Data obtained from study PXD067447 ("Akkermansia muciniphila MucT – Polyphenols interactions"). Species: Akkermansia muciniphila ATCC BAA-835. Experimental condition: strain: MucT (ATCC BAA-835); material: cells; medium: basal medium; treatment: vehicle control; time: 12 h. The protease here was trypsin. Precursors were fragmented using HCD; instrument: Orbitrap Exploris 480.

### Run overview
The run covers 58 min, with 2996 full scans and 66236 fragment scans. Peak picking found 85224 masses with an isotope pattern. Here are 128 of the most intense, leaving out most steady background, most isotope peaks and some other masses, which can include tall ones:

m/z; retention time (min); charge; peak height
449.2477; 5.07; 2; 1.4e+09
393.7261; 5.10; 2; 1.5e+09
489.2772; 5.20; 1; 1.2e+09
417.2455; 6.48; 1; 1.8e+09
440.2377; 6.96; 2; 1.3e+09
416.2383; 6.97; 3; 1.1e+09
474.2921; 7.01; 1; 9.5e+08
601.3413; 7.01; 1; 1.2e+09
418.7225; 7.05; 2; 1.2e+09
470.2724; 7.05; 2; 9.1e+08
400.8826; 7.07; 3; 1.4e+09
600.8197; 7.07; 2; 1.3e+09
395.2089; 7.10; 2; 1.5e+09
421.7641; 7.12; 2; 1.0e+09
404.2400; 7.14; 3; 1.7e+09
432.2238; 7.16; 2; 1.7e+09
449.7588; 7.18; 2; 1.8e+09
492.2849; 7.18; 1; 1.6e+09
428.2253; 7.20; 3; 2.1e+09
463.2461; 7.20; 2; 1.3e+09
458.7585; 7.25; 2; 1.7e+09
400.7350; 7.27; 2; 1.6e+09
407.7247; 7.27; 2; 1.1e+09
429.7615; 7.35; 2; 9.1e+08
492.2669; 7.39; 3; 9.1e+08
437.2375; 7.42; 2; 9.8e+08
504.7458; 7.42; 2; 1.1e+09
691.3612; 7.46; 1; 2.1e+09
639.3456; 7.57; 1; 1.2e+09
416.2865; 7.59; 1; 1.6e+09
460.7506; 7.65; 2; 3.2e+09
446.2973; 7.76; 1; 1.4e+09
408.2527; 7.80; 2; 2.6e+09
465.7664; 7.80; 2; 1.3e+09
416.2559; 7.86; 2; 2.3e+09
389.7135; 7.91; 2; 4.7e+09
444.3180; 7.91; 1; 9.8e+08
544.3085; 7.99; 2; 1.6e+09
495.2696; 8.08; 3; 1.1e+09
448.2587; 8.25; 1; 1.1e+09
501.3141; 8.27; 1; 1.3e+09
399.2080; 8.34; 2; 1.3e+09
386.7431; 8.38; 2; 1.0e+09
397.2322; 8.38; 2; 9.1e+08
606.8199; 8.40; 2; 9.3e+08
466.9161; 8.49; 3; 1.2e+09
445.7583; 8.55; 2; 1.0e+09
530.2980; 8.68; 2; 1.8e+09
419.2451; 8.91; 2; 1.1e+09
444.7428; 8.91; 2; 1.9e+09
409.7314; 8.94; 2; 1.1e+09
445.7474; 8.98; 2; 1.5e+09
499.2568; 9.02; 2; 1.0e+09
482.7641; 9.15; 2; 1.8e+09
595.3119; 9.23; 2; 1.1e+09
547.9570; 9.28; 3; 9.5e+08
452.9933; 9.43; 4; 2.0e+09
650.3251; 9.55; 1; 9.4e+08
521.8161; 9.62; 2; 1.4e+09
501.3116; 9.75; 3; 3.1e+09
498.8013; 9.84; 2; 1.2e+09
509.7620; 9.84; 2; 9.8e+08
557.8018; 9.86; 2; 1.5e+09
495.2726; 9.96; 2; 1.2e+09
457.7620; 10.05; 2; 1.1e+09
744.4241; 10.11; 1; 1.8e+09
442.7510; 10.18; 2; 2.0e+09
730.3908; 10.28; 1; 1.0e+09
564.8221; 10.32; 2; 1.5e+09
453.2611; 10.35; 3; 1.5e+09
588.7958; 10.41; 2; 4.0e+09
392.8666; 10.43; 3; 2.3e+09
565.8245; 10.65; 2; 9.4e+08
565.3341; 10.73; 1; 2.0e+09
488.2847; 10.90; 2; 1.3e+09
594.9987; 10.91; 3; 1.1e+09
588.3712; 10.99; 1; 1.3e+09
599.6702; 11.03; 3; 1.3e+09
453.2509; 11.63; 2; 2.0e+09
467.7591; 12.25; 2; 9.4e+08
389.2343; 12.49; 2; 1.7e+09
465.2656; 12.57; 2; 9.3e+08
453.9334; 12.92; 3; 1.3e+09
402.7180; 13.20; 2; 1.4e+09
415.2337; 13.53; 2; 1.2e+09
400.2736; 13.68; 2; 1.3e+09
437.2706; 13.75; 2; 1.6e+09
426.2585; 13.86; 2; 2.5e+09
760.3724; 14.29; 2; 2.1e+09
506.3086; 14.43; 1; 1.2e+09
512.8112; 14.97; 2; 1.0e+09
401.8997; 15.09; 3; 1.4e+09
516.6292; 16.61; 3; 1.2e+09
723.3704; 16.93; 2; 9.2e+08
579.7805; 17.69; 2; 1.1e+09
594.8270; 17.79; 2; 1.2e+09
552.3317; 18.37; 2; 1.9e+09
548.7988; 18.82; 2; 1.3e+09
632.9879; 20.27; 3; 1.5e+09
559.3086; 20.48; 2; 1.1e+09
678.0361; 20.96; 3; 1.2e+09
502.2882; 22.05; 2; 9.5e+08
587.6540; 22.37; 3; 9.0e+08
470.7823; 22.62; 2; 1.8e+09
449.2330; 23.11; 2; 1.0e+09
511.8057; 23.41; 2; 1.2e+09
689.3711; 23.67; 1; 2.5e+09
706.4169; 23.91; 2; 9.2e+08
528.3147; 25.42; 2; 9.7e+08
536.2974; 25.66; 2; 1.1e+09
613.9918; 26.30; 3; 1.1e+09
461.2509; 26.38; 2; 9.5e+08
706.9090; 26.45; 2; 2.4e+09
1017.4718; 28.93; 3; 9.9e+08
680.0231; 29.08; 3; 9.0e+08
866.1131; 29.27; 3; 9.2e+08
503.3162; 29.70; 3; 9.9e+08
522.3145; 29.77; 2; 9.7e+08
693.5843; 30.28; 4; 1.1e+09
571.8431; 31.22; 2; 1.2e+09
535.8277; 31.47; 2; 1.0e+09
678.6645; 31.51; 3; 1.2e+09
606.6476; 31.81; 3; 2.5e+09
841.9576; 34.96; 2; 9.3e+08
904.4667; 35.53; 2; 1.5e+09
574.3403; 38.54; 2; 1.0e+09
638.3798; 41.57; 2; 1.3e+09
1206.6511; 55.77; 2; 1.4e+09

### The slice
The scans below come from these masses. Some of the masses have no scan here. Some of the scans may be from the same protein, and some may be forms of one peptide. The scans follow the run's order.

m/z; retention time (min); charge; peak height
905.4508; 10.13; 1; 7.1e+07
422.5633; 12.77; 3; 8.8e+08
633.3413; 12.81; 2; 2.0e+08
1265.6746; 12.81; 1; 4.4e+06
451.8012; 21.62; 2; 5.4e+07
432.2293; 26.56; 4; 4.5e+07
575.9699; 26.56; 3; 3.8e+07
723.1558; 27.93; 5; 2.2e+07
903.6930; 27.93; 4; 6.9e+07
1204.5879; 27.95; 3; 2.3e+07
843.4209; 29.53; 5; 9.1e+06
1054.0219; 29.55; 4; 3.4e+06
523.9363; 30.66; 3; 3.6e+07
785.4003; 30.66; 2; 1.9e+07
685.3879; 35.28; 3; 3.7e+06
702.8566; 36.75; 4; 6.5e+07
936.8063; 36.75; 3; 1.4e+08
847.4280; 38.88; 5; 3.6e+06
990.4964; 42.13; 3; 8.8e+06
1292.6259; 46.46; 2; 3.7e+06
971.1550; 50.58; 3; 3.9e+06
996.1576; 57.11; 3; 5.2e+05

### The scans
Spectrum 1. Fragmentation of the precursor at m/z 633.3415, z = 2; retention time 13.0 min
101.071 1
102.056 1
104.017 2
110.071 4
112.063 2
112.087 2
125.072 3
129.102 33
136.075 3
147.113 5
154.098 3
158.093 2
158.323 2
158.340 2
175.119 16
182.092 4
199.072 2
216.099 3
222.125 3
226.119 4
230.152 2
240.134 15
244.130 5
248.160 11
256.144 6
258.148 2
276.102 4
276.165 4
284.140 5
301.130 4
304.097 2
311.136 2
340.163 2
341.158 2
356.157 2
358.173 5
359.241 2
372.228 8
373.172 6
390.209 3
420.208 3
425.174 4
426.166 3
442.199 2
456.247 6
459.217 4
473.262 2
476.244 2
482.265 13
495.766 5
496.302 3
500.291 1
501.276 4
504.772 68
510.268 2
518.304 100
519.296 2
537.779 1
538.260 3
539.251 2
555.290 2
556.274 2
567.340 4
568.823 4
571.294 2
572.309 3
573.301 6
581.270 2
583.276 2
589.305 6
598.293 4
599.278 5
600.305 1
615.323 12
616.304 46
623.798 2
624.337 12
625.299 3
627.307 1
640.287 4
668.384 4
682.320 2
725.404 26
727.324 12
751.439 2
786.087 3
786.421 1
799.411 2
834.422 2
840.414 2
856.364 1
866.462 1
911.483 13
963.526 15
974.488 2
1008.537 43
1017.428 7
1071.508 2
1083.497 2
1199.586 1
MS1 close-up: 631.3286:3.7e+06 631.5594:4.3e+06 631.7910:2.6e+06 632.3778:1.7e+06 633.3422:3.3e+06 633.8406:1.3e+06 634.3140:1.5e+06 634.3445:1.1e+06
Best match: EKPWGTAHALR (0.99)
Fragment matches: 504.772 [y9^2+]; 1008.537 [y9]; 725.404 [y7]; 175.119 [y1]; 240.134 [b2-18]; 911.483 [y8]; 624.337 [p-18^2+]; 456.247 [y8^2+]; 495.766 [y9-18^2+]; 567.340 [y5]; 568.823 [y10^2+]; 110.071 [H immonium]; 668.384 [y6]; 598.293 [b5]; 496.302 [y4]; 230.152 [a2]; 581.270 [b5-17]; 682.320 [b6-17]; 158.093 [y1-17]; 359.241 [y3]; 258.148 [b2]; 112.087 [R-17 immonium]; 102.056 [a1]; 537.779 [b10-17^2+]

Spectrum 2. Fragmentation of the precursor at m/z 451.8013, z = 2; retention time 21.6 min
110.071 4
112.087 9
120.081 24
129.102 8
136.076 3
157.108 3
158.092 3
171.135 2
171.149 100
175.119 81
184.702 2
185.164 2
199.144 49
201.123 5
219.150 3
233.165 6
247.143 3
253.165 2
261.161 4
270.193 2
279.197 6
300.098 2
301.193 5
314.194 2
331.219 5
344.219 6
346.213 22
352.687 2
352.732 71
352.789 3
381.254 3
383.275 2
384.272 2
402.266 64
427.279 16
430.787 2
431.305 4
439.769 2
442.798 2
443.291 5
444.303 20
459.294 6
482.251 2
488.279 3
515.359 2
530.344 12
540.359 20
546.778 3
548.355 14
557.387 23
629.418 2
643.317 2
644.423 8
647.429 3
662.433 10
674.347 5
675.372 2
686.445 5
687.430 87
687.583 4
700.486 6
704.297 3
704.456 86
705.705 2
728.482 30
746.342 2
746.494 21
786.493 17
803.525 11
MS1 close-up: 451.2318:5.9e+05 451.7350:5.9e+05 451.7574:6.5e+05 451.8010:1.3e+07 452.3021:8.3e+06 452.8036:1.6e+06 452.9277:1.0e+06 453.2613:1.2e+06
Best match: VVFIIRR (0.99)
Fragment matches: 171.149 [a2]; 687.430 [y5-17]; 704.456 [y5]; 175.119 [y1]; 352.732 [y5^2+]; 402.266 [y6^2+]; 199.144 [b2]; 728.482 [b6]; 120.081 [F immonium]; 557.387 [y4]; 346.213 [b3]; 444.303 [y3]; 540.359 [y4-17]; 786.493 [y6-17]; 427.279 [y3-17]; 530.344 [internal FIIR]; 803.525 [y6]; 112.087 [R-17 immonium]; 279.197 [y4^2+]; 344.219 [y5-17^2+]; 233.165 [internal FI-28]; 700.486 [a6]; 459.294 [b4]; 331.219 [y2]; 443.291 [p-17^2+]; 261.161 [internal FI]; 158.092 [y1-17]; 219.150 [internal VF-28]; 247.143 [internal VF]; 157.108 [y1-18]; 314.194 [y2-17]; 270.193 [internal IR]; 442.798 [p-18^2+]; 383.275 [internal IIR]

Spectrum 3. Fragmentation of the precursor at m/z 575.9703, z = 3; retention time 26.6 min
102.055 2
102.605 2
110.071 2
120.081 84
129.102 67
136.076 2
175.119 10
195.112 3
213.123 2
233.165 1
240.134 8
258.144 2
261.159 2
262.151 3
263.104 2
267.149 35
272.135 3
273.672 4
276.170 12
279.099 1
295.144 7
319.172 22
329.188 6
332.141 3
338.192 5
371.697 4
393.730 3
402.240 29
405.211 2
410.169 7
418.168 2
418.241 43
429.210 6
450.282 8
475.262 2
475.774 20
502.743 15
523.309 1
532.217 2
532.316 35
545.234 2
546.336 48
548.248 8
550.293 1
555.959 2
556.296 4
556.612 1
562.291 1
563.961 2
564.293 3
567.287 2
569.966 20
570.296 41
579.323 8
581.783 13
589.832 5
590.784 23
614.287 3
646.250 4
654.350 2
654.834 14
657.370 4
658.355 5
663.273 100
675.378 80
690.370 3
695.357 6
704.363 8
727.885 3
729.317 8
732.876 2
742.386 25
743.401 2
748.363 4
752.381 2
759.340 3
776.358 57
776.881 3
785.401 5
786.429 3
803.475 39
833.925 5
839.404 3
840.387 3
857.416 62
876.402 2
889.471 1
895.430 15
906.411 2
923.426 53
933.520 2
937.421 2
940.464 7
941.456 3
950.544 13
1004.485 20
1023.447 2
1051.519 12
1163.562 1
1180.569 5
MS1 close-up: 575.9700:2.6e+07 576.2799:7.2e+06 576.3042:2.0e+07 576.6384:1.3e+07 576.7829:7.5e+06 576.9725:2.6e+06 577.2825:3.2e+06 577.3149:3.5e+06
Best match: RDFEDIFKEKVGSR (0.99)
Fragment matches: 663.273 [b5]; 120.081 [F immonium]; 675.378 [y6]; 776.358 [b6]; 923.426 [b7]; 546.336 [y5]; 418.241 [y4]; 570.296 [p-17^3+]; 803.475 [y7]; 532.316 [y9^2+]; 402.240 [y7^2+]; 590.784 [b9^2+]; 319.172 [y3]; 475.774 [y8^2+]; 569.966 [p-18^3+]; 895.430 [a7]; 654.834 [b10^2+]; 950.544 [y8]; 581.783 [b9-18^2+]; 276.170 [internal FK]; 1051.519 [b8]; 175.119 [y1]; 240.134 [internal KE-18]; 548.248 [b4]; 704.363 [b11^2+]; 695.357 [b11-18^2+]; 329.188 [y6-18^2+]; 589.832 [y10^2+]; 785.401 [y13^2+]; 1180.569 [b9]; 338.192 [y6^2+]; 658.355 [y6-17]; 657.370 [y6-18]; 646.250 [b5-17]; 273.672 [y5^2+]; 748.363 [a6]; 727.885 [y12^2+]; 262.151 [y2]; 393.730 [y7-17^2+]; 776.881 [y13-17^2+]; 272.135 [b2]; 332.141 [b5^2+]; 258.144 [internal KE]; 654.350 [y11^2+]; 732.876 [b12^2+]; 263.104 [internal DF]; 933.520 [y8-17]; 102.055 [E immonium]; 405.211 [internal FKE]; 261.159 [internal IF]; 233.165 [internal IF-28]; 523.309 [y9-18^2+]
Probably mixed in: FFDYEFRK (2+), giving 295.144 [b2]; 410.169 [b3]; 450.282 [y3]; 579.323 [y4]; 742.386 [y5]; 857.416 [y6]; 1004.485 [y7]

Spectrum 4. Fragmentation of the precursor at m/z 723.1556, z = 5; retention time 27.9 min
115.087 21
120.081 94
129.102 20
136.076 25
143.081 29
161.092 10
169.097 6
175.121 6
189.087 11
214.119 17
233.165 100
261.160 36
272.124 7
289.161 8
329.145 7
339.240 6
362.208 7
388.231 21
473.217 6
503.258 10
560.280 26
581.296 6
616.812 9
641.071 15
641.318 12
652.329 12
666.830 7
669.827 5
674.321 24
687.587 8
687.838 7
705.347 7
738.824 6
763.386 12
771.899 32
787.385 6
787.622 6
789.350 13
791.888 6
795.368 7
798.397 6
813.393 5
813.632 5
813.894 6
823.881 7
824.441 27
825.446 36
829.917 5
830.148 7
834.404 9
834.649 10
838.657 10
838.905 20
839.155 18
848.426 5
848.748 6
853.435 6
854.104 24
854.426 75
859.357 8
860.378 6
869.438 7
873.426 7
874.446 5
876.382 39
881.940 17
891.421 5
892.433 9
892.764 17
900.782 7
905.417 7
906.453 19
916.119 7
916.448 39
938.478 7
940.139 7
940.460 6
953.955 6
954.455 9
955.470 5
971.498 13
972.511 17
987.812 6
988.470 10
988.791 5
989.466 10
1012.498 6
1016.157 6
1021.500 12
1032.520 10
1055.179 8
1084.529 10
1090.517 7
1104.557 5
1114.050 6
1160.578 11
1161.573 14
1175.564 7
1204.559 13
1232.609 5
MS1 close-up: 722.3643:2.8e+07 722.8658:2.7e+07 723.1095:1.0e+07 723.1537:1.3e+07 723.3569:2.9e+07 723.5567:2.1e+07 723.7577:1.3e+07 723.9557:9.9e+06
Best match: FLTSTTDEPGKAHYGMIGYPLKNTLSDNGDVNR (0.99)
Fragment matches: 233.165 [a2]; 120.081 [F immonium]; 916.448 [b17-18^2+]; 876.382 [y8]; 261.160 [b2]; 771.899 [y14^2+]; 560.280 [y5]; 136.076 [Y immonium]; 674.321 [y6]; 388.231 [y3]; 906.453 [y25^3+]; 881.940 [y16^2+]; 214.119 [internal VN]; 789.350 [y7]; 1204.559 [y11]; 763.386 [y14-17^2+]; 1021.500 [y28^3+]; 189.087 [internal TS]; 989.466 [y9]; 503.258 [y4]; 1032.520 [y19^2+]; 161.092 [internal TS-28]; 954.455 [b18^2+ isotope]; 859.357 [y8-17]; 1055.179 [y29^3+]; 289.161 [y2]; 362.208 [b3]; 873.426 [y16-17^2+]; 1090.517 [y10]; 272.124 [internal GDV]; 666.830 [y12^2+]; 938.478 [y17^2+]; 329.145 [internal DVN]; 175.121 [y1]; 987.812 [y27^3+]; 339.240 [internal PLK]; 953.955 [b18^2+]; 853.435 [y15^2+]; 1114.050 [y20^2+]

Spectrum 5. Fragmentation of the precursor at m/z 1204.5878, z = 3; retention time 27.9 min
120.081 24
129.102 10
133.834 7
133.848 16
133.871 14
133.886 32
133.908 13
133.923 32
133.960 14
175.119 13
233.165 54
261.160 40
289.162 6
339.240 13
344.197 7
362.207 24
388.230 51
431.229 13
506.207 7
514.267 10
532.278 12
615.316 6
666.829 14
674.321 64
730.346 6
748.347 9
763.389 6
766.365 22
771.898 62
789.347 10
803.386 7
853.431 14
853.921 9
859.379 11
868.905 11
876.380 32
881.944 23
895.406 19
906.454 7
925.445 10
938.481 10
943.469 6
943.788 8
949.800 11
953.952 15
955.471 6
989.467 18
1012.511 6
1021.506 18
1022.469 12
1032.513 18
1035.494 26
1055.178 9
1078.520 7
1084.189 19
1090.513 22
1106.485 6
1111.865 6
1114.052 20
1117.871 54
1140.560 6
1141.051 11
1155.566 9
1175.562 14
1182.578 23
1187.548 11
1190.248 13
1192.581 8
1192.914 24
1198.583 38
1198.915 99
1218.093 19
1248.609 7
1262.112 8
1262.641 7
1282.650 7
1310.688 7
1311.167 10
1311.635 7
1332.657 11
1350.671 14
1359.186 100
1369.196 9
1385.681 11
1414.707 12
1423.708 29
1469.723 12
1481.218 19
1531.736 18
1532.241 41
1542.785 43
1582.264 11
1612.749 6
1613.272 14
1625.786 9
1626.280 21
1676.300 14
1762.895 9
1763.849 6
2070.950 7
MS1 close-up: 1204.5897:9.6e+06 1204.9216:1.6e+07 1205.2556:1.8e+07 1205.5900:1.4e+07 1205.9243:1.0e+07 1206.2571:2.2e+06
Same neutral mass as scan 4, at another charge and at about the same time. The peaks in common include that scan's y10, y12^2+, y14^2+, y15^2+, y16^2+, y17^2+, y19^2+ and y20^2+.
Best match: FLTSTTDEPGKAHYGMIGYPLKNTLSDNGDVNR (0.99)
Fragment matches: 1359.186 [y25^2+]; 1198.915 [p-17^3+]; 674.321 [y6]; 771.898 [y14^2+]; 1117.871 [y31^3+]; 233.165 [a2]; 388.230 [y3]; 1542.785 [y14]; 1532.241 [y28^2+ isotope]; 261.160 [b2]; 1198.583 [p-18^3+]; 876.380 [y8]; 1423.708 [y26^2+]; 1035.494 [b19^2+]; 362.207 [b3]; 120.081 [F immonium]; 881.944 [y16^2+]; 1182.578 [y21^2+]; 1090.513 [y10]; 766.365 [b7]; 1626.280 [y30^2+ isotope]; 1114.052 [y20^2+]; 1481.218 [y27^2+]; 1084.189 [y30^3+]; 895.406 [b8]; 1218.093 [y22^2+]; 1032.513 [y19^2+]; 989.467 [y9]; 1531.736 [y28^2+]; 953.952 [b18^2+]; 1350.671 [y25-17^2+]; 853.431 [y15^2+]; 666.829 [y12^2+]; 1676.300 [y31^2+]; 431.229 [b4-18]; 339.240 [internal PLK]; 175.119 [y1]; 532.278 [b5-18]; 1414.707 [y26-18^2+]; 1469.723 [b27^2+]; 1385.681 [b13]; 1582.264 [y29^2+]; 868.905 [b16^2+]; 1332.657 [y12]; 789.347 [y7]; 938.481 [y17^2+]; 925.445 [b17^2+]; 748.347 [b7-18]; 1762.895 [y16]; 1625.786 [y30^2+]; 1155.566 [y32^3+]; 803.386 [b15^2+]; 1248.609 [b12]; 344.197 [b3-18]; 1140.560 [b21^2+]; 1612.749 [b30^2+]; 763.389 [y14-17^2+]; 289.162 [y2]

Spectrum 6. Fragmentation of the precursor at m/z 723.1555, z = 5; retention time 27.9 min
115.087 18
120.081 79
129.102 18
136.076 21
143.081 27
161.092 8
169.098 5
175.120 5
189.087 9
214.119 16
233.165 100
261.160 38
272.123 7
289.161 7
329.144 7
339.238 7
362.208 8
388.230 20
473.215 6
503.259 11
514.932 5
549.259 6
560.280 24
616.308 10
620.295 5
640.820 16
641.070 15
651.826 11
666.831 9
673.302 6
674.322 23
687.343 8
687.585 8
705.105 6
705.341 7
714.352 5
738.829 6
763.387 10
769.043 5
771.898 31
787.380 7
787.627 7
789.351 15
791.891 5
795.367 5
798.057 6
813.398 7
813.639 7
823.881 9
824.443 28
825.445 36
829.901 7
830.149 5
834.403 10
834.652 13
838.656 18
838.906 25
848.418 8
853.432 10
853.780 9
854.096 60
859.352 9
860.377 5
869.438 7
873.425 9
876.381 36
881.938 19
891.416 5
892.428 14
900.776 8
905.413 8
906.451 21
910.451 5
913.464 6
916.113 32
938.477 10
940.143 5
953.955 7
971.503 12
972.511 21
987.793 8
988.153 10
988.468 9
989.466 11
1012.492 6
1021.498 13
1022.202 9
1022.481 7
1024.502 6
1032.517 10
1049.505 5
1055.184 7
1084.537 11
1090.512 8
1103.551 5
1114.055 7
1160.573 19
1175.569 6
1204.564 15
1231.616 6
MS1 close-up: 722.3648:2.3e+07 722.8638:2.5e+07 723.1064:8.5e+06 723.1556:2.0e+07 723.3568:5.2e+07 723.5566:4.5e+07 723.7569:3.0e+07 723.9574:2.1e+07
The same neutral mass as scan 5, in a different charge state and at about the same time. The peaks in common include that scan's y10, y12^2+, y14^2+, y15^2+, y16^2+, y17^2+, y19^2+ and y20^2+.
Best match: FLTSTTDEPGKAHYGMIGYPLKNTLSDNGDVNR (0.99)
Fragment matches: 233.165 [a2]; 120.081 [F immonium]; 261.160 [b2]; 876.381 [y8]; 771.898 [y14^2+]; 560.280 [y5]; 674.322 [y6]; 906.451 [y25^3+]; 136.076 [Y immonium]; 388.230 [y3]; 881.938 [y16^2+]; 214.119 [internal VN]; 1204.564 [y11]; 789.351 [y7]; 1021.498 [y28^3+]; 989.466 [y9]; 503.259 [y4]; 763.387 [y14-17^2+]; 938.477 [y17^2+]; 1032.517 [y19^2+]; 853.432 [y15^2+]; 873.425 [y16-17^2+]; 859.352 [y8-17]; 189.087 [internal TS]; 666.831 [y12^2+]; 362.208 [b3]; 161.092 [internal TS-28]; 1090.512 [y10]; 289.161 [y2]; 1114.055 [y20^2+]; 1055.184 [y29^3+]; 329.144 [internal DVN]; 272.123 [internal GDV]; 339.238 [internal PLK]; 953.955 [b18^2+]; 175.120 [y1]; 514.932 [y14^3+]; 860.377 [b16-17^2+]

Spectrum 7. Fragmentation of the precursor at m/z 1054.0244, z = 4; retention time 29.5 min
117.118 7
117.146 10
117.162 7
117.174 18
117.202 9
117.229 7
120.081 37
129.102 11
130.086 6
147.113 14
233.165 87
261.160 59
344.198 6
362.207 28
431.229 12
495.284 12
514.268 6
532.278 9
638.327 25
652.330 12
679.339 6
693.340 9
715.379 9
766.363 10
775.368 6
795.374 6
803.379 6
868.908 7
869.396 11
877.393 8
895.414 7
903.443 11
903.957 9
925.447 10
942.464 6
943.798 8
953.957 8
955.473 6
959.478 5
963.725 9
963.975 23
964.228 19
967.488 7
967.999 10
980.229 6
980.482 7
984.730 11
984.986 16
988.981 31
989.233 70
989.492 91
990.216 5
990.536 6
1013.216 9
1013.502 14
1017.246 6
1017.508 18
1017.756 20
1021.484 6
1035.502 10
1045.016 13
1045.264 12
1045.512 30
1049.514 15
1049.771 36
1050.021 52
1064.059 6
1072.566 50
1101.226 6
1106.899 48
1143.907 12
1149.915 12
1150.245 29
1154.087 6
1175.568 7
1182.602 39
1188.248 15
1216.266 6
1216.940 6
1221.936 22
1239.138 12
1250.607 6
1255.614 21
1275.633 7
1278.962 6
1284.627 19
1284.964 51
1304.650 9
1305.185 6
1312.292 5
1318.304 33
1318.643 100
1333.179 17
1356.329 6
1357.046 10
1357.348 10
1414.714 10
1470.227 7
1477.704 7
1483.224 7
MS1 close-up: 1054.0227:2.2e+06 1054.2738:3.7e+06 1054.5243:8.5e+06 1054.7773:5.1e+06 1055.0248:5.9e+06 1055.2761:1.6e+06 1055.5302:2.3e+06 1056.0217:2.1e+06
Relative to scan 4, this peptide measures about 601.33 Da heavier. Recurring here: scan 4's b2, b3 and b18^2+. Moved by the same mass, divided by the ion's charge: scan 4's y6 to 1275.633 (y12 here), y8 to 1477.704 (y14 here), y12^2+ to 967.488 (y18^2+ here), y14^2+ to 1072.566 (y20^2+ here), y15^2+ to 1154.087 (y21^2+ here).
Best match: FLTSTTDEPGKAHYGMIGYPLKNTLSDNGDVNRGICSIK (0.99)
Fragment matches: 1318.643 [b37^3+]; 989.492 [y37^4+ 2nd isotope]; 233.165 [a2]; 989.233 [y37^4+ isotope]; 261.160 [b2]; 1050.021 [p-17^4+ isotope]; 1284.964 [y36^3+ isotope]; 1072.566 [y20^2+]; 1106.899 [y31^3+]; 1182.602 [y22^2+]; 120.081 [F immonium]; 1049.771 [p-17^4+]; 1318.304 [y37^3+]; 988.981 [y37^4+]; 1150.245 [y32^3+ isotope]; 362.207 [b3]; 638.327 [y12^2+]; 963.975 [y36^4+ isotope]; 1221.936 [y34^3+]; 1255.614 [y35^3+]; 1284.627 [y36^3+]; 964.228 [y36^4+ 2nd isotope]; 1333.179 [y25^2+]; 1049.514 [p-18^4+]; 1188.248 [y33^3+]; 147.113 [y1]; 1239.138 [y23^2+]; 495.284 [y9^2+]; 1149.915 [y32^3+]; 431.229 [b4-18]; 903.443 [y17^2+]; 129.102 [y1-18]; 925.447 [b17^2+]; 766.363 [b7]; 1035.502 [b19^2+]; 1414.714 [y26^2+]; 1304.650 [y24^2+]; 963.725 [y36^4+]; 715.379 [y20^3+]; 693.340 [b13^2+]; 532.278 [b5-18]; 953.957 [b18^2+]; 877.393 [b8-18]; 868.908 [b16^2+]; 1275.633 [y12]; 967.488 [y18^2+]; 1477.704 [y14]; 1483.224 [y27^2+]; 895.414 [b8]; 1356.329 [b38^3+]; 803.379 [b15^2+]; 130.086 [y1-17]; 1154.087 [y21^2+]; 344.198 [b3-18]; 1064.059 [y20-17^2+]

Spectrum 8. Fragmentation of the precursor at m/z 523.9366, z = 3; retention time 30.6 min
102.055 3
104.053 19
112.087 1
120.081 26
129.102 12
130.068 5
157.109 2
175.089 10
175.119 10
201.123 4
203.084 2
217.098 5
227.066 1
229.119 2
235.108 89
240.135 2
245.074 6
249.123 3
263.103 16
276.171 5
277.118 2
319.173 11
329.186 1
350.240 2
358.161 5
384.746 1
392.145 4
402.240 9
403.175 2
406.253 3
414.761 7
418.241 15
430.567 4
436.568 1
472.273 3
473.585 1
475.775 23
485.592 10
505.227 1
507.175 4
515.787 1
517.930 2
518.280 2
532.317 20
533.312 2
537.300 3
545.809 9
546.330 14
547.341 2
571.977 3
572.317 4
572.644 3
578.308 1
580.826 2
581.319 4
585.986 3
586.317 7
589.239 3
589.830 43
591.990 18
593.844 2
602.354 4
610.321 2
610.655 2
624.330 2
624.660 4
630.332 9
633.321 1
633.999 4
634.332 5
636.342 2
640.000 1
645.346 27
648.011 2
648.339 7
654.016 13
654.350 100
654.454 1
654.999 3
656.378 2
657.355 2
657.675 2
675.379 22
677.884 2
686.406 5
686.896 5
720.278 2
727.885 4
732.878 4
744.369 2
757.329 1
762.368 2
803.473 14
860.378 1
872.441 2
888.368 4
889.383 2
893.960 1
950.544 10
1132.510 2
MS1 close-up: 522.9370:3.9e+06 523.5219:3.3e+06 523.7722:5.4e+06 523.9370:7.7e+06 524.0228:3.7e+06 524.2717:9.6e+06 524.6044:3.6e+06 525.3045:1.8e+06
Compared with scan 3, this peptide measures about 156.10 Da lighter. The peaks in common include that scan's y7, y7^2+, y8, y8^2+, y9^2+, y10^2+, y11^2+ and y12^2+. Shifted by that mass: scan 3's b4 to 392.145 (b3 here), b5 to 507.175 (b4 here).
Best match: DFEDIFKEKVGSR (0.99)
Fragment matches: 654.350 [y11^2+]; 235.108 [a2]; 589.830 [y10^2+]; 645.346 [y11-18^2+]; 120.081 [F immonium]; 475.775 [y8^2+]; 675.379 [y6]; 532.317 [y9^2+]; 263.103 [b2]; 418.241 [y4]; 546.330 [y5]; 803.473 [y7]; 319.173 [y3]; 950.544 [y8]; 175.119 [y1]; 485.592 [y12^3+]; 402.240 [y7^2+]; 276.171 [internal FK]; 358.161 [internal EDI]; 727.885 [y12^2+]; 392.145 [b3]; 507.175 [b4]; 581.319 [y10-17^2+]; 201.123 [internal DI-28]; 102.055 [E immonium]; 249.123 [internal FE-28]; 517.930 [p-18^3+]; 277.118 [internal FE]; 533.312 [internal FKEK]; 157.109 [y1-18]; 580.826 [y10-18^2+]; 229.119 [internal DI]; 112.087 [R-17 immonium]; 436.568 [y11^3+]; 329.186 [y6-18^2+]; 505.227 [internal FEDI]

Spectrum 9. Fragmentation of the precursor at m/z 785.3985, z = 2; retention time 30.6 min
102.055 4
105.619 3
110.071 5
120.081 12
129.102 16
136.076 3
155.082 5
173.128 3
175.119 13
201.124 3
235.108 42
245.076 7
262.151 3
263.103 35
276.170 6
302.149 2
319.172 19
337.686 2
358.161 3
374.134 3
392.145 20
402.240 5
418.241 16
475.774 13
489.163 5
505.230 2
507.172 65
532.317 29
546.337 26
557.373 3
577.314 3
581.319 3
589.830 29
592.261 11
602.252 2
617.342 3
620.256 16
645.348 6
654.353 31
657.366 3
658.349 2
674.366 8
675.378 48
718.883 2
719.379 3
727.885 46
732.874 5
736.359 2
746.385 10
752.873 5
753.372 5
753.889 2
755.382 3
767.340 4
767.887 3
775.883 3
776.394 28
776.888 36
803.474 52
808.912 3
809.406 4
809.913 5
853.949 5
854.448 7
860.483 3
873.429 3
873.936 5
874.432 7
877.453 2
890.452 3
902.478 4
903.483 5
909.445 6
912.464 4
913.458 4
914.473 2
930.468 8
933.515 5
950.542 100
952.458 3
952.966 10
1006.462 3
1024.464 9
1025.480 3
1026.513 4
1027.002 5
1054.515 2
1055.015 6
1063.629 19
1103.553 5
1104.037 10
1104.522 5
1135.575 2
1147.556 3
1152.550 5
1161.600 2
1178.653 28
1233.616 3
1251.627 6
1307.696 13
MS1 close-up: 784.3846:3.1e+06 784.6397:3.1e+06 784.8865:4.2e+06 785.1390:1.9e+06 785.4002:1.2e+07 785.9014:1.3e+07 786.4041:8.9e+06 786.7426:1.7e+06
Same neutral mass as scan 8, at another charge and at about the same time. Shared peaks include scan 8's y7, y7^2+, y8, y8^2+, y9^2+, y10^2+, y11^2+ and y12^2+.
Best match: DFEDIFKEKVGSR (0.99)
Fragment matches: 950.542 [y8]; 507.172 [b4]; 803.474 [y7]; 675.378 [y6]; 727.885 [y12^2+]; 235.108 [a2]; 776.888 [p-17^2+]; 263.103 [b2]; 654.353 [y11^2+]; 532.317 [y9^2+]; 589.830 [y10^2+]; 776.394 [p-18^2+]; 1178.653 [y10]; 546.337 [y5]; 392.145 [b3]; 319.172 [y3]; 1063.629 [y9]; 620.256 [b5]; 418.241 [y4]; 175.119 [y1]; 1307.696 [y11]; 475.774 [y8^2+]; 120.081 [F immonium]; 592.261 [a5]; 1024.464 [b8]; 245.076 [internal ED]; 645.348 [y11-18^2+]; 276.170 [internal FK]; 1251.627 [b10]; 1152.550 [b9]; 489.163 [b4-18]; 933.515 [y8-17]; 402.240 [y7^2+]; 102.055 [E immonium]; 657.366 [y6-18]; 581.319 [y10-17^2+]; 1233.616 [b10-18]; 358.161 [internal EDI]; 374.134 [b3-18]; 262.151 [y2]; 719.379 [y12-17^2+]; 602.252 [b5-18]; 505.230 [internal FEDI]; 658.349 [y6-17]; 302.149 [y3-17]; 718.883 [y12-18^2+]

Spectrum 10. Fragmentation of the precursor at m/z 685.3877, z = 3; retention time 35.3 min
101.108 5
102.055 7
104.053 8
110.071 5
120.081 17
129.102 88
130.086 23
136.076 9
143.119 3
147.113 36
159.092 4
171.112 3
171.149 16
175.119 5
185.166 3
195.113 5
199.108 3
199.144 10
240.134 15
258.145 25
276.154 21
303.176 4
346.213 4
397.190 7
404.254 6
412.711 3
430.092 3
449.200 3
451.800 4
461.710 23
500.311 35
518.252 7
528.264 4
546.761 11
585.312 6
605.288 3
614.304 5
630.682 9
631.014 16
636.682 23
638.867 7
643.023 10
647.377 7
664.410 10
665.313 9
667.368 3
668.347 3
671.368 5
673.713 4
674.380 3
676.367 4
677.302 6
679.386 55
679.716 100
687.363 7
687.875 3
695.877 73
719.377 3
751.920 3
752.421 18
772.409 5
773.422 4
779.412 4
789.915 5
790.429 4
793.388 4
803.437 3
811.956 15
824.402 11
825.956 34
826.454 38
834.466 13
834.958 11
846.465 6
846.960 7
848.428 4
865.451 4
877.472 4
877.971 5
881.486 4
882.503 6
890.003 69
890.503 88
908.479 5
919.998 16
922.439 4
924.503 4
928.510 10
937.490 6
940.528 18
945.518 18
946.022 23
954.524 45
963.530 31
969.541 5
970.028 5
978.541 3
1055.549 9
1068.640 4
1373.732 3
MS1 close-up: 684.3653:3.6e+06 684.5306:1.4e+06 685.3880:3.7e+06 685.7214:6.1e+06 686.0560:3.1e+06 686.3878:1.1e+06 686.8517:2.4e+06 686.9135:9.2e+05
Against scan 2, the neutral mass is about 1151.55 Da heavier. Recurring here: that scan's b2 and b3. Shifted by that mass, divided by the ion's charge: scan 2's y5^2+ to 928.510 (y14^2+ here).
Best match: VVFIIRRDFEDIFKEK (0.99)
Fragment matches: 679.716 [p-17^3+]; 890.503 [b14^2+ isotope]; 129.102 [y1-18]; 695.877 [b11^2+]; 890.003 [b14^2+]; 679.386 [p-18^3+]; 954.524 [b15^2+]; 826.454 [b13^2+ isotope]; 147.113 [y1]; 500.311 [b8^2+]; 825.956 [b13^2+]; 258.145 [y2-18]; 946.022 [b15-17^2+]; 130.086 [y1-17]; 276.154 [y2]; 752.421 [b12^2+]; 945.518 [b15-18^2+]; 120.081 [F immonium]; 171.149 [a2]; 919.998 [y14-17^2+]; 199.144 [b2]; 664.410 [y5]; 928.510 [y14^2+]; 1055.549 [y8]; 102.055 [E immonium]; 687.363 [b11-17^2+]; 846.960 [y13-17^2+ isotope]; 647.377 [y5-17]; 404.254 [y3]; 846.465 [y13-17^2+]; 908.479 [y7]; 969.541 [y15-17^2+]; 789.915 [y12-17^2+]; 101.108 [K immonium]; 346.213 [b3]; 881.486 [b14-17^2+]; 528.264 [y8^2+]; 1373.732 [b11-17]

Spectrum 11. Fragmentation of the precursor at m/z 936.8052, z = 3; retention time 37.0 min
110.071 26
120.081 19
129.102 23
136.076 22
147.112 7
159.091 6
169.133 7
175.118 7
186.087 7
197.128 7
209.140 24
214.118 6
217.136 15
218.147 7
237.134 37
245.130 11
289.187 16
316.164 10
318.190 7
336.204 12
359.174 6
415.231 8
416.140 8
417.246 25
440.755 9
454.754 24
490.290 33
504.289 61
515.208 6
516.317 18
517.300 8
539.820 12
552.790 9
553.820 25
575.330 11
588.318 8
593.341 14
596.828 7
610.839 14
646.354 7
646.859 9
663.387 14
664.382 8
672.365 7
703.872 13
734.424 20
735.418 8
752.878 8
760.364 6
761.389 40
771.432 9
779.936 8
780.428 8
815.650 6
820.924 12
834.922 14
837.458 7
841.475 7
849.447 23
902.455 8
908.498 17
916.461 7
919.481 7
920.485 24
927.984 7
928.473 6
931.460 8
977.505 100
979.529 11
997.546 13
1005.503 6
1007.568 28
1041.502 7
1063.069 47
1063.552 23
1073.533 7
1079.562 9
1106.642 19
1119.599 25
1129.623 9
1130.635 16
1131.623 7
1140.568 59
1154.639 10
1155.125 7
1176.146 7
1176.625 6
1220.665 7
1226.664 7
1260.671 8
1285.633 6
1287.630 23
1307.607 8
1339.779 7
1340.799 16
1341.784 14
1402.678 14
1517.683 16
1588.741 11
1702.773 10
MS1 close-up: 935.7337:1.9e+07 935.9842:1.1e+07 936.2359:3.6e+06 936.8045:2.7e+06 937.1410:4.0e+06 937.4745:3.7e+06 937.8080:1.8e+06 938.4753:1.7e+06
Best match: HVVKEPFAVVNADDFYGADAFVQAAK (0.99)
Fragment matches: 977.505 [y10]; 504.289 [b9^2+]; 1140.568 [y11]; 761.389 [b14^2+]; 237.134 [b2]; 1007.568 [b9]; 110.071 [H immonium]; 553.820 [b10^2+]; 417.246 [y4]; 209.140 [a2]; 920.485 [y9]; 454.754 [b8^2+]; 1287.630 [y12]; 849.447 [y8]; 129.102 [y1-18]; 136.076 [Y immonium]; 734.424 [y7]; 1106.642 [b10]; 120.081 [F immonium]; 516.317 [y5]; 908.498 [b8]; 1517.683 [y14]; 289.187 [y3]; 217.136 [internal PF-28]; 593.341 [b5]; 610.839 [b11^2+]; 834.922 [b15^2+]; 663.387 [y6]; 1402.678 [y13]; 703.872 [b13^2+]; 336.204 [b3]; 245.130 [internal PF]; 575.330 [b5-18]; 1588.741 [y15]; 1702.773 [y16]; 316.164 [internal PFA]; 646.859 [b12^2+ isotope]; 752.878 [b14-17^2+]; 415.231 [internal PFAV]; 902.455 [y9-18]; 416.140 [internal NADD]; 186.087 [internal NA]; 646.354 [b12^2+]; 218.147 [y2]; 1220.665 [b11]; 147.112 [y1]; 318.190 [b3-18]; 1073.533 [b20^2+]; 837.458 [b7]; 916.461 [b16^2+]; 214.118 [internal VN]

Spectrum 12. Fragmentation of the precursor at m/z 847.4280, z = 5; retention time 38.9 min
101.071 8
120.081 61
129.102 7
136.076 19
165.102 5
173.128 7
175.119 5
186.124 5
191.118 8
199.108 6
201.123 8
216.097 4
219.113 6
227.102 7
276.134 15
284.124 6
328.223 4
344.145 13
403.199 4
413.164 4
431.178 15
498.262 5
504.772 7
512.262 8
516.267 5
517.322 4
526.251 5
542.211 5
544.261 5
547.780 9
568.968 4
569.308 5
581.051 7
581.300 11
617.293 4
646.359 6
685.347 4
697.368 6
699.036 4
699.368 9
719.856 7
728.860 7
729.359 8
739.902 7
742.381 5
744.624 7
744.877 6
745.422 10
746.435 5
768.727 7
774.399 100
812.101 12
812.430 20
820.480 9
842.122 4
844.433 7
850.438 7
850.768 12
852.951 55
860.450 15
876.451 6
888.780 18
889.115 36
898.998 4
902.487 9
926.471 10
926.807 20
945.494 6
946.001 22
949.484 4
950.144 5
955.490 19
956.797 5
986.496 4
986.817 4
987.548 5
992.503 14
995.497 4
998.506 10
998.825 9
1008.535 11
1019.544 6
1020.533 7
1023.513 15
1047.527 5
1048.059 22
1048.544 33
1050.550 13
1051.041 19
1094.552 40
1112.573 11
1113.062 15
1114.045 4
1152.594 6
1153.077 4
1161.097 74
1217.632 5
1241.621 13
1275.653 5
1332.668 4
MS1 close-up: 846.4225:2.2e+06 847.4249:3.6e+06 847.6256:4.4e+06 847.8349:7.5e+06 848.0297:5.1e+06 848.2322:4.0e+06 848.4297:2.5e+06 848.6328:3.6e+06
Relative to scan 1, this peptide measures about 2967.44 Da heavier. The peaks in common include that scan's y1, y9 and y9^2+.
Best match: FAGKIEVDYAFQSLDDLPEGFSVPEGREKPWGTAHALR (0.99)
Fragment matches: 774.399 [y21^3+]; 1161.097 [y21^2+]; 120.081 [F immonium]; 852.951 [y15^2+]; 1094.552 [b10]; 889.115 [y24^3+ isotope]; 1048.059 [y19^2+]; 946.001 [y17^2+]; 812.430 [y22^3+ isotope]; 926.807 [y25^3+ isotope]; 955.490 [y26^3+]; 136.076 [Y immonium]; 888.780 [y24^3+]; 276.134 [b3]; 860.450 [b8]; 1023.513 [b9]; 431.178 [internal SLDD]; 344.145 [internal EVD]; 1241.621 [b11]; 850.768 [y23^3+ isotope]; 812.101 [y22^3+]; 1112.573 [y20^2+]; 1008.535 [y9]; 745.422 [b7]; 926.471 [y25^3+]; 547.780 [b10^2+]; 902.487 [y16^2+]; 699.368 [y19^3+ isotope]; 201.123 [internal SL]; 512.262 [b9^2+]; 191.118 [a2]; 729.359 [b13^2+ isotope]; 101.071 [Q immonium]; 504.772 [y9^2+]; 719.856 [b13-18^2+]; 844.433 [y15-17^2+]; 227.102 [internal PE]; 850.438 [y23^3+]; 728.860 [b13^2+]; 173.128 [internal SL-28]; 739.902 [y13^2+]; 1019.544 [y18^2+]; 1152.594 [y21-17^2+]; 646.359 [b6]; 219.113 [b2]; 697.368 [internal PEGREK]; 284.124 [internal PEG]; 199.108 [internal PE-28]; 186.124 [internal GK]; 175.119 [y1]; 569.308 [y15^3+ isotope]; 1217.632 [y22^2+]; 685.347 [b12^2+]; 517.322 [b5]; 699.036 [y19^3+]; 1332.668 [y24^2+]; 617.293 [internal PEGFSV]; 216.097 [internal QS]; 568.968 [y15^3+]

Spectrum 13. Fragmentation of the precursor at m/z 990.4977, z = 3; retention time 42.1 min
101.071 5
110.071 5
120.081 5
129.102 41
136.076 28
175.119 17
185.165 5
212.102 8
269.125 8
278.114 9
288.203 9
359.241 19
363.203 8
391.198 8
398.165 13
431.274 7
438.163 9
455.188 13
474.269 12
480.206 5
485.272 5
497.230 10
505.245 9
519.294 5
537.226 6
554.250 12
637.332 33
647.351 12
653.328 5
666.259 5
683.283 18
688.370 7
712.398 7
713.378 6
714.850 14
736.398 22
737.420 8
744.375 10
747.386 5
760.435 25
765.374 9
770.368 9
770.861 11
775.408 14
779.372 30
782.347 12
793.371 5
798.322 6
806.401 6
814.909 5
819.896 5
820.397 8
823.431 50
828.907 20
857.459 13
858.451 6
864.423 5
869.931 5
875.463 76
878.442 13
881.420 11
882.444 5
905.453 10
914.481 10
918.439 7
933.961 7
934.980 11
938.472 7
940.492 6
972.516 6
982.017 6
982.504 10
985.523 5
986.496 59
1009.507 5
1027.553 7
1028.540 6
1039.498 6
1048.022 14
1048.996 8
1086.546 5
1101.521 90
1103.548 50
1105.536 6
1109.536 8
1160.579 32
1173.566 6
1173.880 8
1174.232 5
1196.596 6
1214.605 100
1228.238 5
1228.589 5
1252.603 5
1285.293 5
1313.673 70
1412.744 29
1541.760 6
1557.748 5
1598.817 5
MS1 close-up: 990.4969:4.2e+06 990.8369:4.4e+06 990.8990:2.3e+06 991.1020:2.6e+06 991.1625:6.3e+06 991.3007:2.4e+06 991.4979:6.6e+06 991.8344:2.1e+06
Best match: YGGLKQLDPMGPNGEVVLDYSVYDAIR (0.99)
Fragment matches: 1214.605 [y10]; 1101.521 [y9]; 875.463 [b8]; 1313.673 [y11]; 986.496 [y8]; 1103.548 [b10]; 823.431 [y7]; 637.332 [y5]; 1160.579 [b11]; 779.372 [b15^2+]; 1412.744 [y12]; 136.076 [Y immonium]; 760.435 [b7]; 736.398 [y6]; 828.907 [b16^2+]; 359.241 [y3]; 175.119 [y1]; 1048.022 [y19^2+]; 714.850 [b14^2+]; 878.442 [b17^2+]; 398.165 [internal PNGE]; 857.459 [b8-18]; 647.351 [b6]; 474.269 [y4]; 770.861 [b15-17^2+]; 934.980 [b18^2+]; 905.453 [y16^2+]; 288.203 [y2]; 770.368 [b15-18^2+]; 278.114 [b3]; 212.102 [internal PN]; 363.203 [a4]; 391.198 [b4]; 269.125 [internal GPN]; 820.397 [b16-17^2+]; 933.961 [y17^2+]; 1039.498 [y19-17^2+]; 1105.536 [y20^2+]; 972.516 [b9]; 1196.596 [y10-18]; 806.401 [y7-17]; 485.272 [internal KQLD]; 1598.817 [y14]; 869.931 [b17-17^2+]; 1557.748 [b15]; 519.294 [b5]; 819.896 [b16-18^2+]; 101.071 [Q immonium]

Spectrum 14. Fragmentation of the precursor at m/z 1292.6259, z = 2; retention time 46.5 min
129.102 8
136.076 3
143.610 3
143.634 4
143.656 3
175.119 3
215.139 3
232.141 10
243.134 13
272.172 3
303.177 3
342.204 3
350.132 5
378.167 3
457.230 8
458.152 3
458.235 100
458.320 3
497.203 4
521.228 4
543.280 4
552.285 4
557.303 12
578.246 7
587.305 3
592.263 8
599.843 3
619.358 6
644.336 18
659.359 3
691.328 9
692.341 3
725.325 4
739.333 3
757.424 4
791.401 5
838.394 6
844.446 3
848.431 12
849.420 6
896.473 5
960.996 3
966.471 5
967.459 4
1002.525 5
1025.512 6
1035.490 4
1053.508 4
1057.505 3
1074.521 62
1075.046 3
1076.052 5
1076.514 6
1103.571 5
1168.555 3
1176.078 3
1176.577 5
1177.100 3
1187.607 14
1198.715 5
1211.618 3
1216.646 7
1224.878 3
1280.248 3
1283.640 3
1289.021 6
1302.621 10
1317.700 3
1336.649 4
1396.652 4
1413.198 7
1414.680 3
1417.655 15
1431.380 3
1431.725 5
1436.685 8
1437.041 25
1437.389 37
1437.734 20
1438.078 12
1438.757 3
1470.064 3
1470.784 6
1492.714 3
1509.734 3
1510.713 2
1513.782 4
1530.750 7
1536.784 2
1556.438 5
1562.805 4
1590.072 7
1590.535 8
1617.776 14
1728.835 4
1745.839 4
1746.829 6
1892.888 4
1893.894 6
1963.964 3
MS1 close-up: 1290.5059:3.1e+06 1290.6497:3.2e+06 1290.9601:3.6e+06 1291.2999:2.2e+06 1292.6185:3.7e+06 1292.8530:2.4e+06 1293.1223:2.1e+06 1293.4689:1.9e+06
Best match: IEVDYAFQSLDDLPEGFSVPEGR with an M+1 precursor (0.99)
Fragment matches: 458.235 [y4]; 1074.521 [y10]; 644.336 [y6]; 1417.655 [y13]; 1187.607 [y11]; 1617.776 [y15]; 243.134 [b2]; 848.431 [y8]; 557.303 [y5]; 1302.621 [y12]; 232.141 [y2]; 691.328 [b6]; 457.230 [b4]; 1530.750 [y14]; 1893.894 [y17 isotope]; 1746.829 [y16 isotope]; 838.394 [b7]; 350.132 [internal DYA]; 966.471 [b8]; 791.401 [y7]; 1728.835 [y16-17]; 1745.839 [y16]; 1396.652 [b12]; 1053.508 [b9]; 1892.888 [y17]; 497.203 [internal DYAF]; 1035.490 [b9-18]; 175.119 [y1]; 136.076 [Y immonium]; 215.139 [a2]; 1963.964 [y18]; 1509.734 [b13]; 378.167 [internal VDY]; 1492.714 [b13-17]; 342.204 [b3]; 1057.505 [y10-17]

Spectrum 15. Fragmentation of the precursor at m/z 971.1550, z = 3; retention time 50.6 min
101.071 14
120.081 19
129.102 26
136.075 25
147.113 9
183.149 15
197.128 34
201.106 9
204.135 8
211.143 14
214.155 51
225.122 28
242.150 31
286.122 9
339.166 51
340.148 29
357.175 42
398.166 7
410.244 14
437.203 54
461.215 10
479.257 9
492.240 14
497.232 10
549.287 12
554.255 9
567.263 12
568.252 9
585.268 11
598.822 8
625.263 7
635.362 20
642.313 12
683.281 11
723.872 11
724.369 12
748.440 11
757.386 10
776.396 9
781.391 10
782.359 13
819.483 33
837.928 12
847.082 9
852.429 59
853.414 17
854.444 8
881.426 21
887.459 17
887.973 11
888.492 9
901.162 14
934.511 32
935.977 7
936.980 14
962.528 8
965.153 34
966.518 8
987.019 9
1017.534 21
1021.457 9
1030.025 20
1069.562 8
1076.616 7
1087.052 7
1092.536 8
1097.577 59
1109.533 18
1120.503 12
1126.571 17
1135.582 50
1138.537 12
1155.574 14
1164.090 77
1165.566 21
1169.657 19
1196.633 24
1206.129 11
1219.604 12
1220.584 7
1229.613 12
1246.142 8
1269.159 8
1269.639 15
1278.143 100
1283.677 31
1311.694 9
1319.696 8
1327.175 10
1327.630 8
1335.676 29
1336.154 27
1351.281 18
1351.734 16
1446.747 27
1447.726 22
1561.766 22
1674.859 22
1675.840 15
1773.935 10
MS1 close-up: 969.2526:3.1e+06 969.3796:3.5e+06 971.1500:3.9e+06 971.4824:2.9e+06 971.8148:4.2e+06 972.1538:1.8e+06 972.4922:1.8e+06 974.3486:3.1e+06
Best match: QLDPMGPNGEVVLDYSVYDAIRAGFGK (0.90)
Fragment matches: 1278.143 [y24^2+]; 1164.090 [y22^2+]; 852.429 [y24^3+]; 1097.577 [y10]; 437.203 [b4-17]; 214.155 [a2]; 339.166 [b3-18]; 1135.582 [y21^2+]; 357.175 [b3]; 965.153 [p-18^3+]; 819.483 [y8]; 934.511 [y9]; 1283.677 [y12]; 242.150 [b2]; 340.148 [b3-17]; 225.122 [b2-17]; 1446.747 [y13]; 129.102 [y1-18]; 136.075 [Y immonium]; 1196.633 [y11]; 1674.859 [y15]; 1561.766 [y14]; 635.362 [y6]; 1030.025 [y19^2+]; 120.081 [F immonium]; 1126.571 [y21-18^2+]; 887.459 [y16^2+]; 1269.639 [y24-17^2+]; 410.244 [y8^2+]; 101.071 [a1]; 1155.574 [y22-17^2+]; 936.980 [y17^2+]; 549.287 [y10^2+]; 837.928 [y15^2+]; 1138.537 [b11]; 567.263 [b5-18]; 1229.613 [y23^2+]; 1120.503 [b11-18]; 724.369 [y13^2+ isotope]; 748.440 [y7]; 723.872 [y13^2+]; 585.268 [b5]; 781.391 [y14^2+]; 497.232 [internal PNGEV]; 1773.935 [y16]; 147.113 [y1]; 1021.457 [b10-18]; 479.257 [y5]; 286.122 [internal PMG]; 568.252 [b5-17]; 204.135 [y2]; 598.822 [y11^2+]; 1087.052 [y20^2+]; 1220.584 [b12-17]; 398.166 [internal PNGE]; 625.263 [b6-17]

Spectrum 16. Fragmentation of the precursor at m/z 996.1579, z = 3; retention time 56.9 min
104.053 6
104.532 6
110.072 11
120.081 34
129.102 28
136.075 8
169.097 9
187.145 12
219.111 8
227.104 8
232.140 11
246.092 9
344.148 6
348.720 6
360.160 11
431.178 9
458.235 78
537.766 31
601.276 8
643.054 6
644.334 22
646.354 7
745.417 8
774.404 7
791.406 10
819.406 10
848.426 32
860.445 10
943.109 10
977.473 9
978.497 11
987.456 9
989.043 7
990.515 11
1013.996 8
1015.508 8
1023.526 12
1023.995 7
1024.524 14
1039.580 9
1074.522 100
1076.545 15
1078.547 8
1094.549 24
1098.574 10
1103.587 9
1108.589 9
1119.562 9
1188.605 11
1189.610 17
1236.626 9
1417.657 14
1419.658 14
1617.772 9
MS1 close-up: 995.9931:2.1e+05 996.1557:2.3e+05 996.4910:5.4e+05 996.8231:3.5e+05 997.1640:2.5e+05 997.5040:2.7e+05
Compared with scan 12, this peptide measures about 1246.65 Da lighter. Recurring here: that scan's b2, b6, b7, b8, b9 and b10. Shifted by that mass, divided by the ion's charge: that scan's y21^2+ to 537.766 (y10^2+ here).
Best match: FAGKIEVDYAFQSLDDLPEGFSVPEGR (0.99)
Fragment matches: 1074.522 [y10]; 458.235 [y4]; 120.081 [F immonium]; 848.426 [y8]; 537.766 [y10^2+]; 1094.549 [b10]; 644.334 [y6]; 1076.545 [b10-18]; 1024.524 [b9 isotope]; 1417.657 [y13]; 1023.526 [b9]; 232.140 [y2]; 791.406 [y7]; 860.445 [b8]; 431.178 [internal SLDD]; 977.473 [y9]; 1617.772 [y15]; 227.104 [internal PE]; 219.111 [b2]; 745.417 [b7]; 136.075 [Y immonium]; 646.354 [b6]

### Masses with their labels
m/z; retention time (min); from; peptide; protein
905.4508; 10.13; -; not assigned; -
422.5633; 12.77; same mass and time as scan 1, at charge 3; EKPWGTAHALR; Nucleotidyltransferase (A0A2N8IJL4)
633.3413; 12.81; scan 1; EKPWGTAHALR; Nucleotidyltransferase (A0A2N8IJL4)
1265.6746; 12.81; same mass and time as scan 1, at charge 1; EKPWGTAHALR; Nucleotidyltransferase (A0A2N8IJL4)
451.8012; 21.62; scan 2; VVFIIRR; Nucleotidyltransferase (A0A2N8IJL4)
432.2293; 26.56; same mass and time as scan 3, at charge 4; RDFEDIFKEKVGSR; Nucleotidyltransferase (A0A2N8IJL4)
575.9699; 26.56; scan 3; RDFEDIFKEKVGSR; Nucleotidyltransferase (A0A2N8IJL4)
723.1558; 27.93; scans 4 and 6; FLTSTTDEPGKAHYGMIGYPLKNTLSDNGDVNR; Nucleotidyltransferase (A0A2N8IJL4)
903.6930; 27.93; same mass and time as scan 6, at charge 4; FLTSTTDEPGKAHYGMIGYPLKNTLSDNGDVNR; Nucleotidyltransferase (A0A2N8IJL4)
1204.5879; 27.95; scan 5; FLTSTTDEPGKAHYGMIGYPLKNTLSDNGDVNR; Nucleotidyltransferase (A0A2N8IJL4)
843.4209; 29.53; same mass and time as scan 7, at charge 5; FLTSTTDEPGKAHYGMIGYPLKNTLSDNGDVNRGICSIK; Nucleotidyltransferase (A0A2N8IJL4)
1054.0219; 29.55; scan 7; FLTSTTDEPGKAHYGMIGYPLKNTLSDNGDVNRGICSIK; Nucleotidyltransferase (A0A2N8IJL4)
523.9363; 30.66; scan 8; DFEDIFKEKVGSR; Nucleotidyltransferase (A0A2N8IJL4)
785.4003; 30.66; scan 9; DFEDIFKEKVGSR; Nucleotidyltransferase (A0A2N8IJL4)
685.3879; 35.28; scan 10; VVFIIRRDFEDIFKEK; Nucleotidyltransferase (A0A2N8IJL4)
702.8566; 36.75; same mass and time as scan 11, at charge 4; HVVKEPFAVVNADDFYGADAFVQAAK; Nucleotidyltransferase (A0A2N8IJL4)
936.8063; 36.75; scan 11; HVVKEPFAVVNADDFYGADAFVQAAK; Nucleotidyltransferase (A0A2N8IJL4)
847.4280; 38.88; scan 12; FAGKIEVDYAFQSLDDLPEGFSVPEGREKPWGTAHALR; Nucleotidyltransferase (A0A2N8IJL4)
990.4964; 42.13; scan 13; YGGLKQLDPMGPNGEVVLDYSVYDAIR; Nucleotidyltransferase (A0A2N8IJL4)
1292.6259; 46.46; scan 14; IEVDYAFQSLDDLPEGFSVPEGR with an M+1 precursor; Nucleotidyltransferase (A0A2N8IJL4)
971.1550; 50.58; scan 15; QLDPMGPNGEVVLDYSVYDAIRAGFGK; Nucleotidyltransferase (A0A2N8IJL4)
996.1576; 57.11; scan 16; FAGKIEVDYAFQSLDDLPEGFSVPEGR; Nucleotidyltransferase (A0A2N8IJL4)

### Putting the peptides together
- Scans 1, 2, 3, 4, 5, 6, 7, 8, 9, 10, 11, 12, 13, 14, 15 and 16: 13 peptides of Nucleotidyltransferase (CXU09_07540, A0A2N8IJL4). These scans cover residues 16-105 and 109-173 of its 302 residues.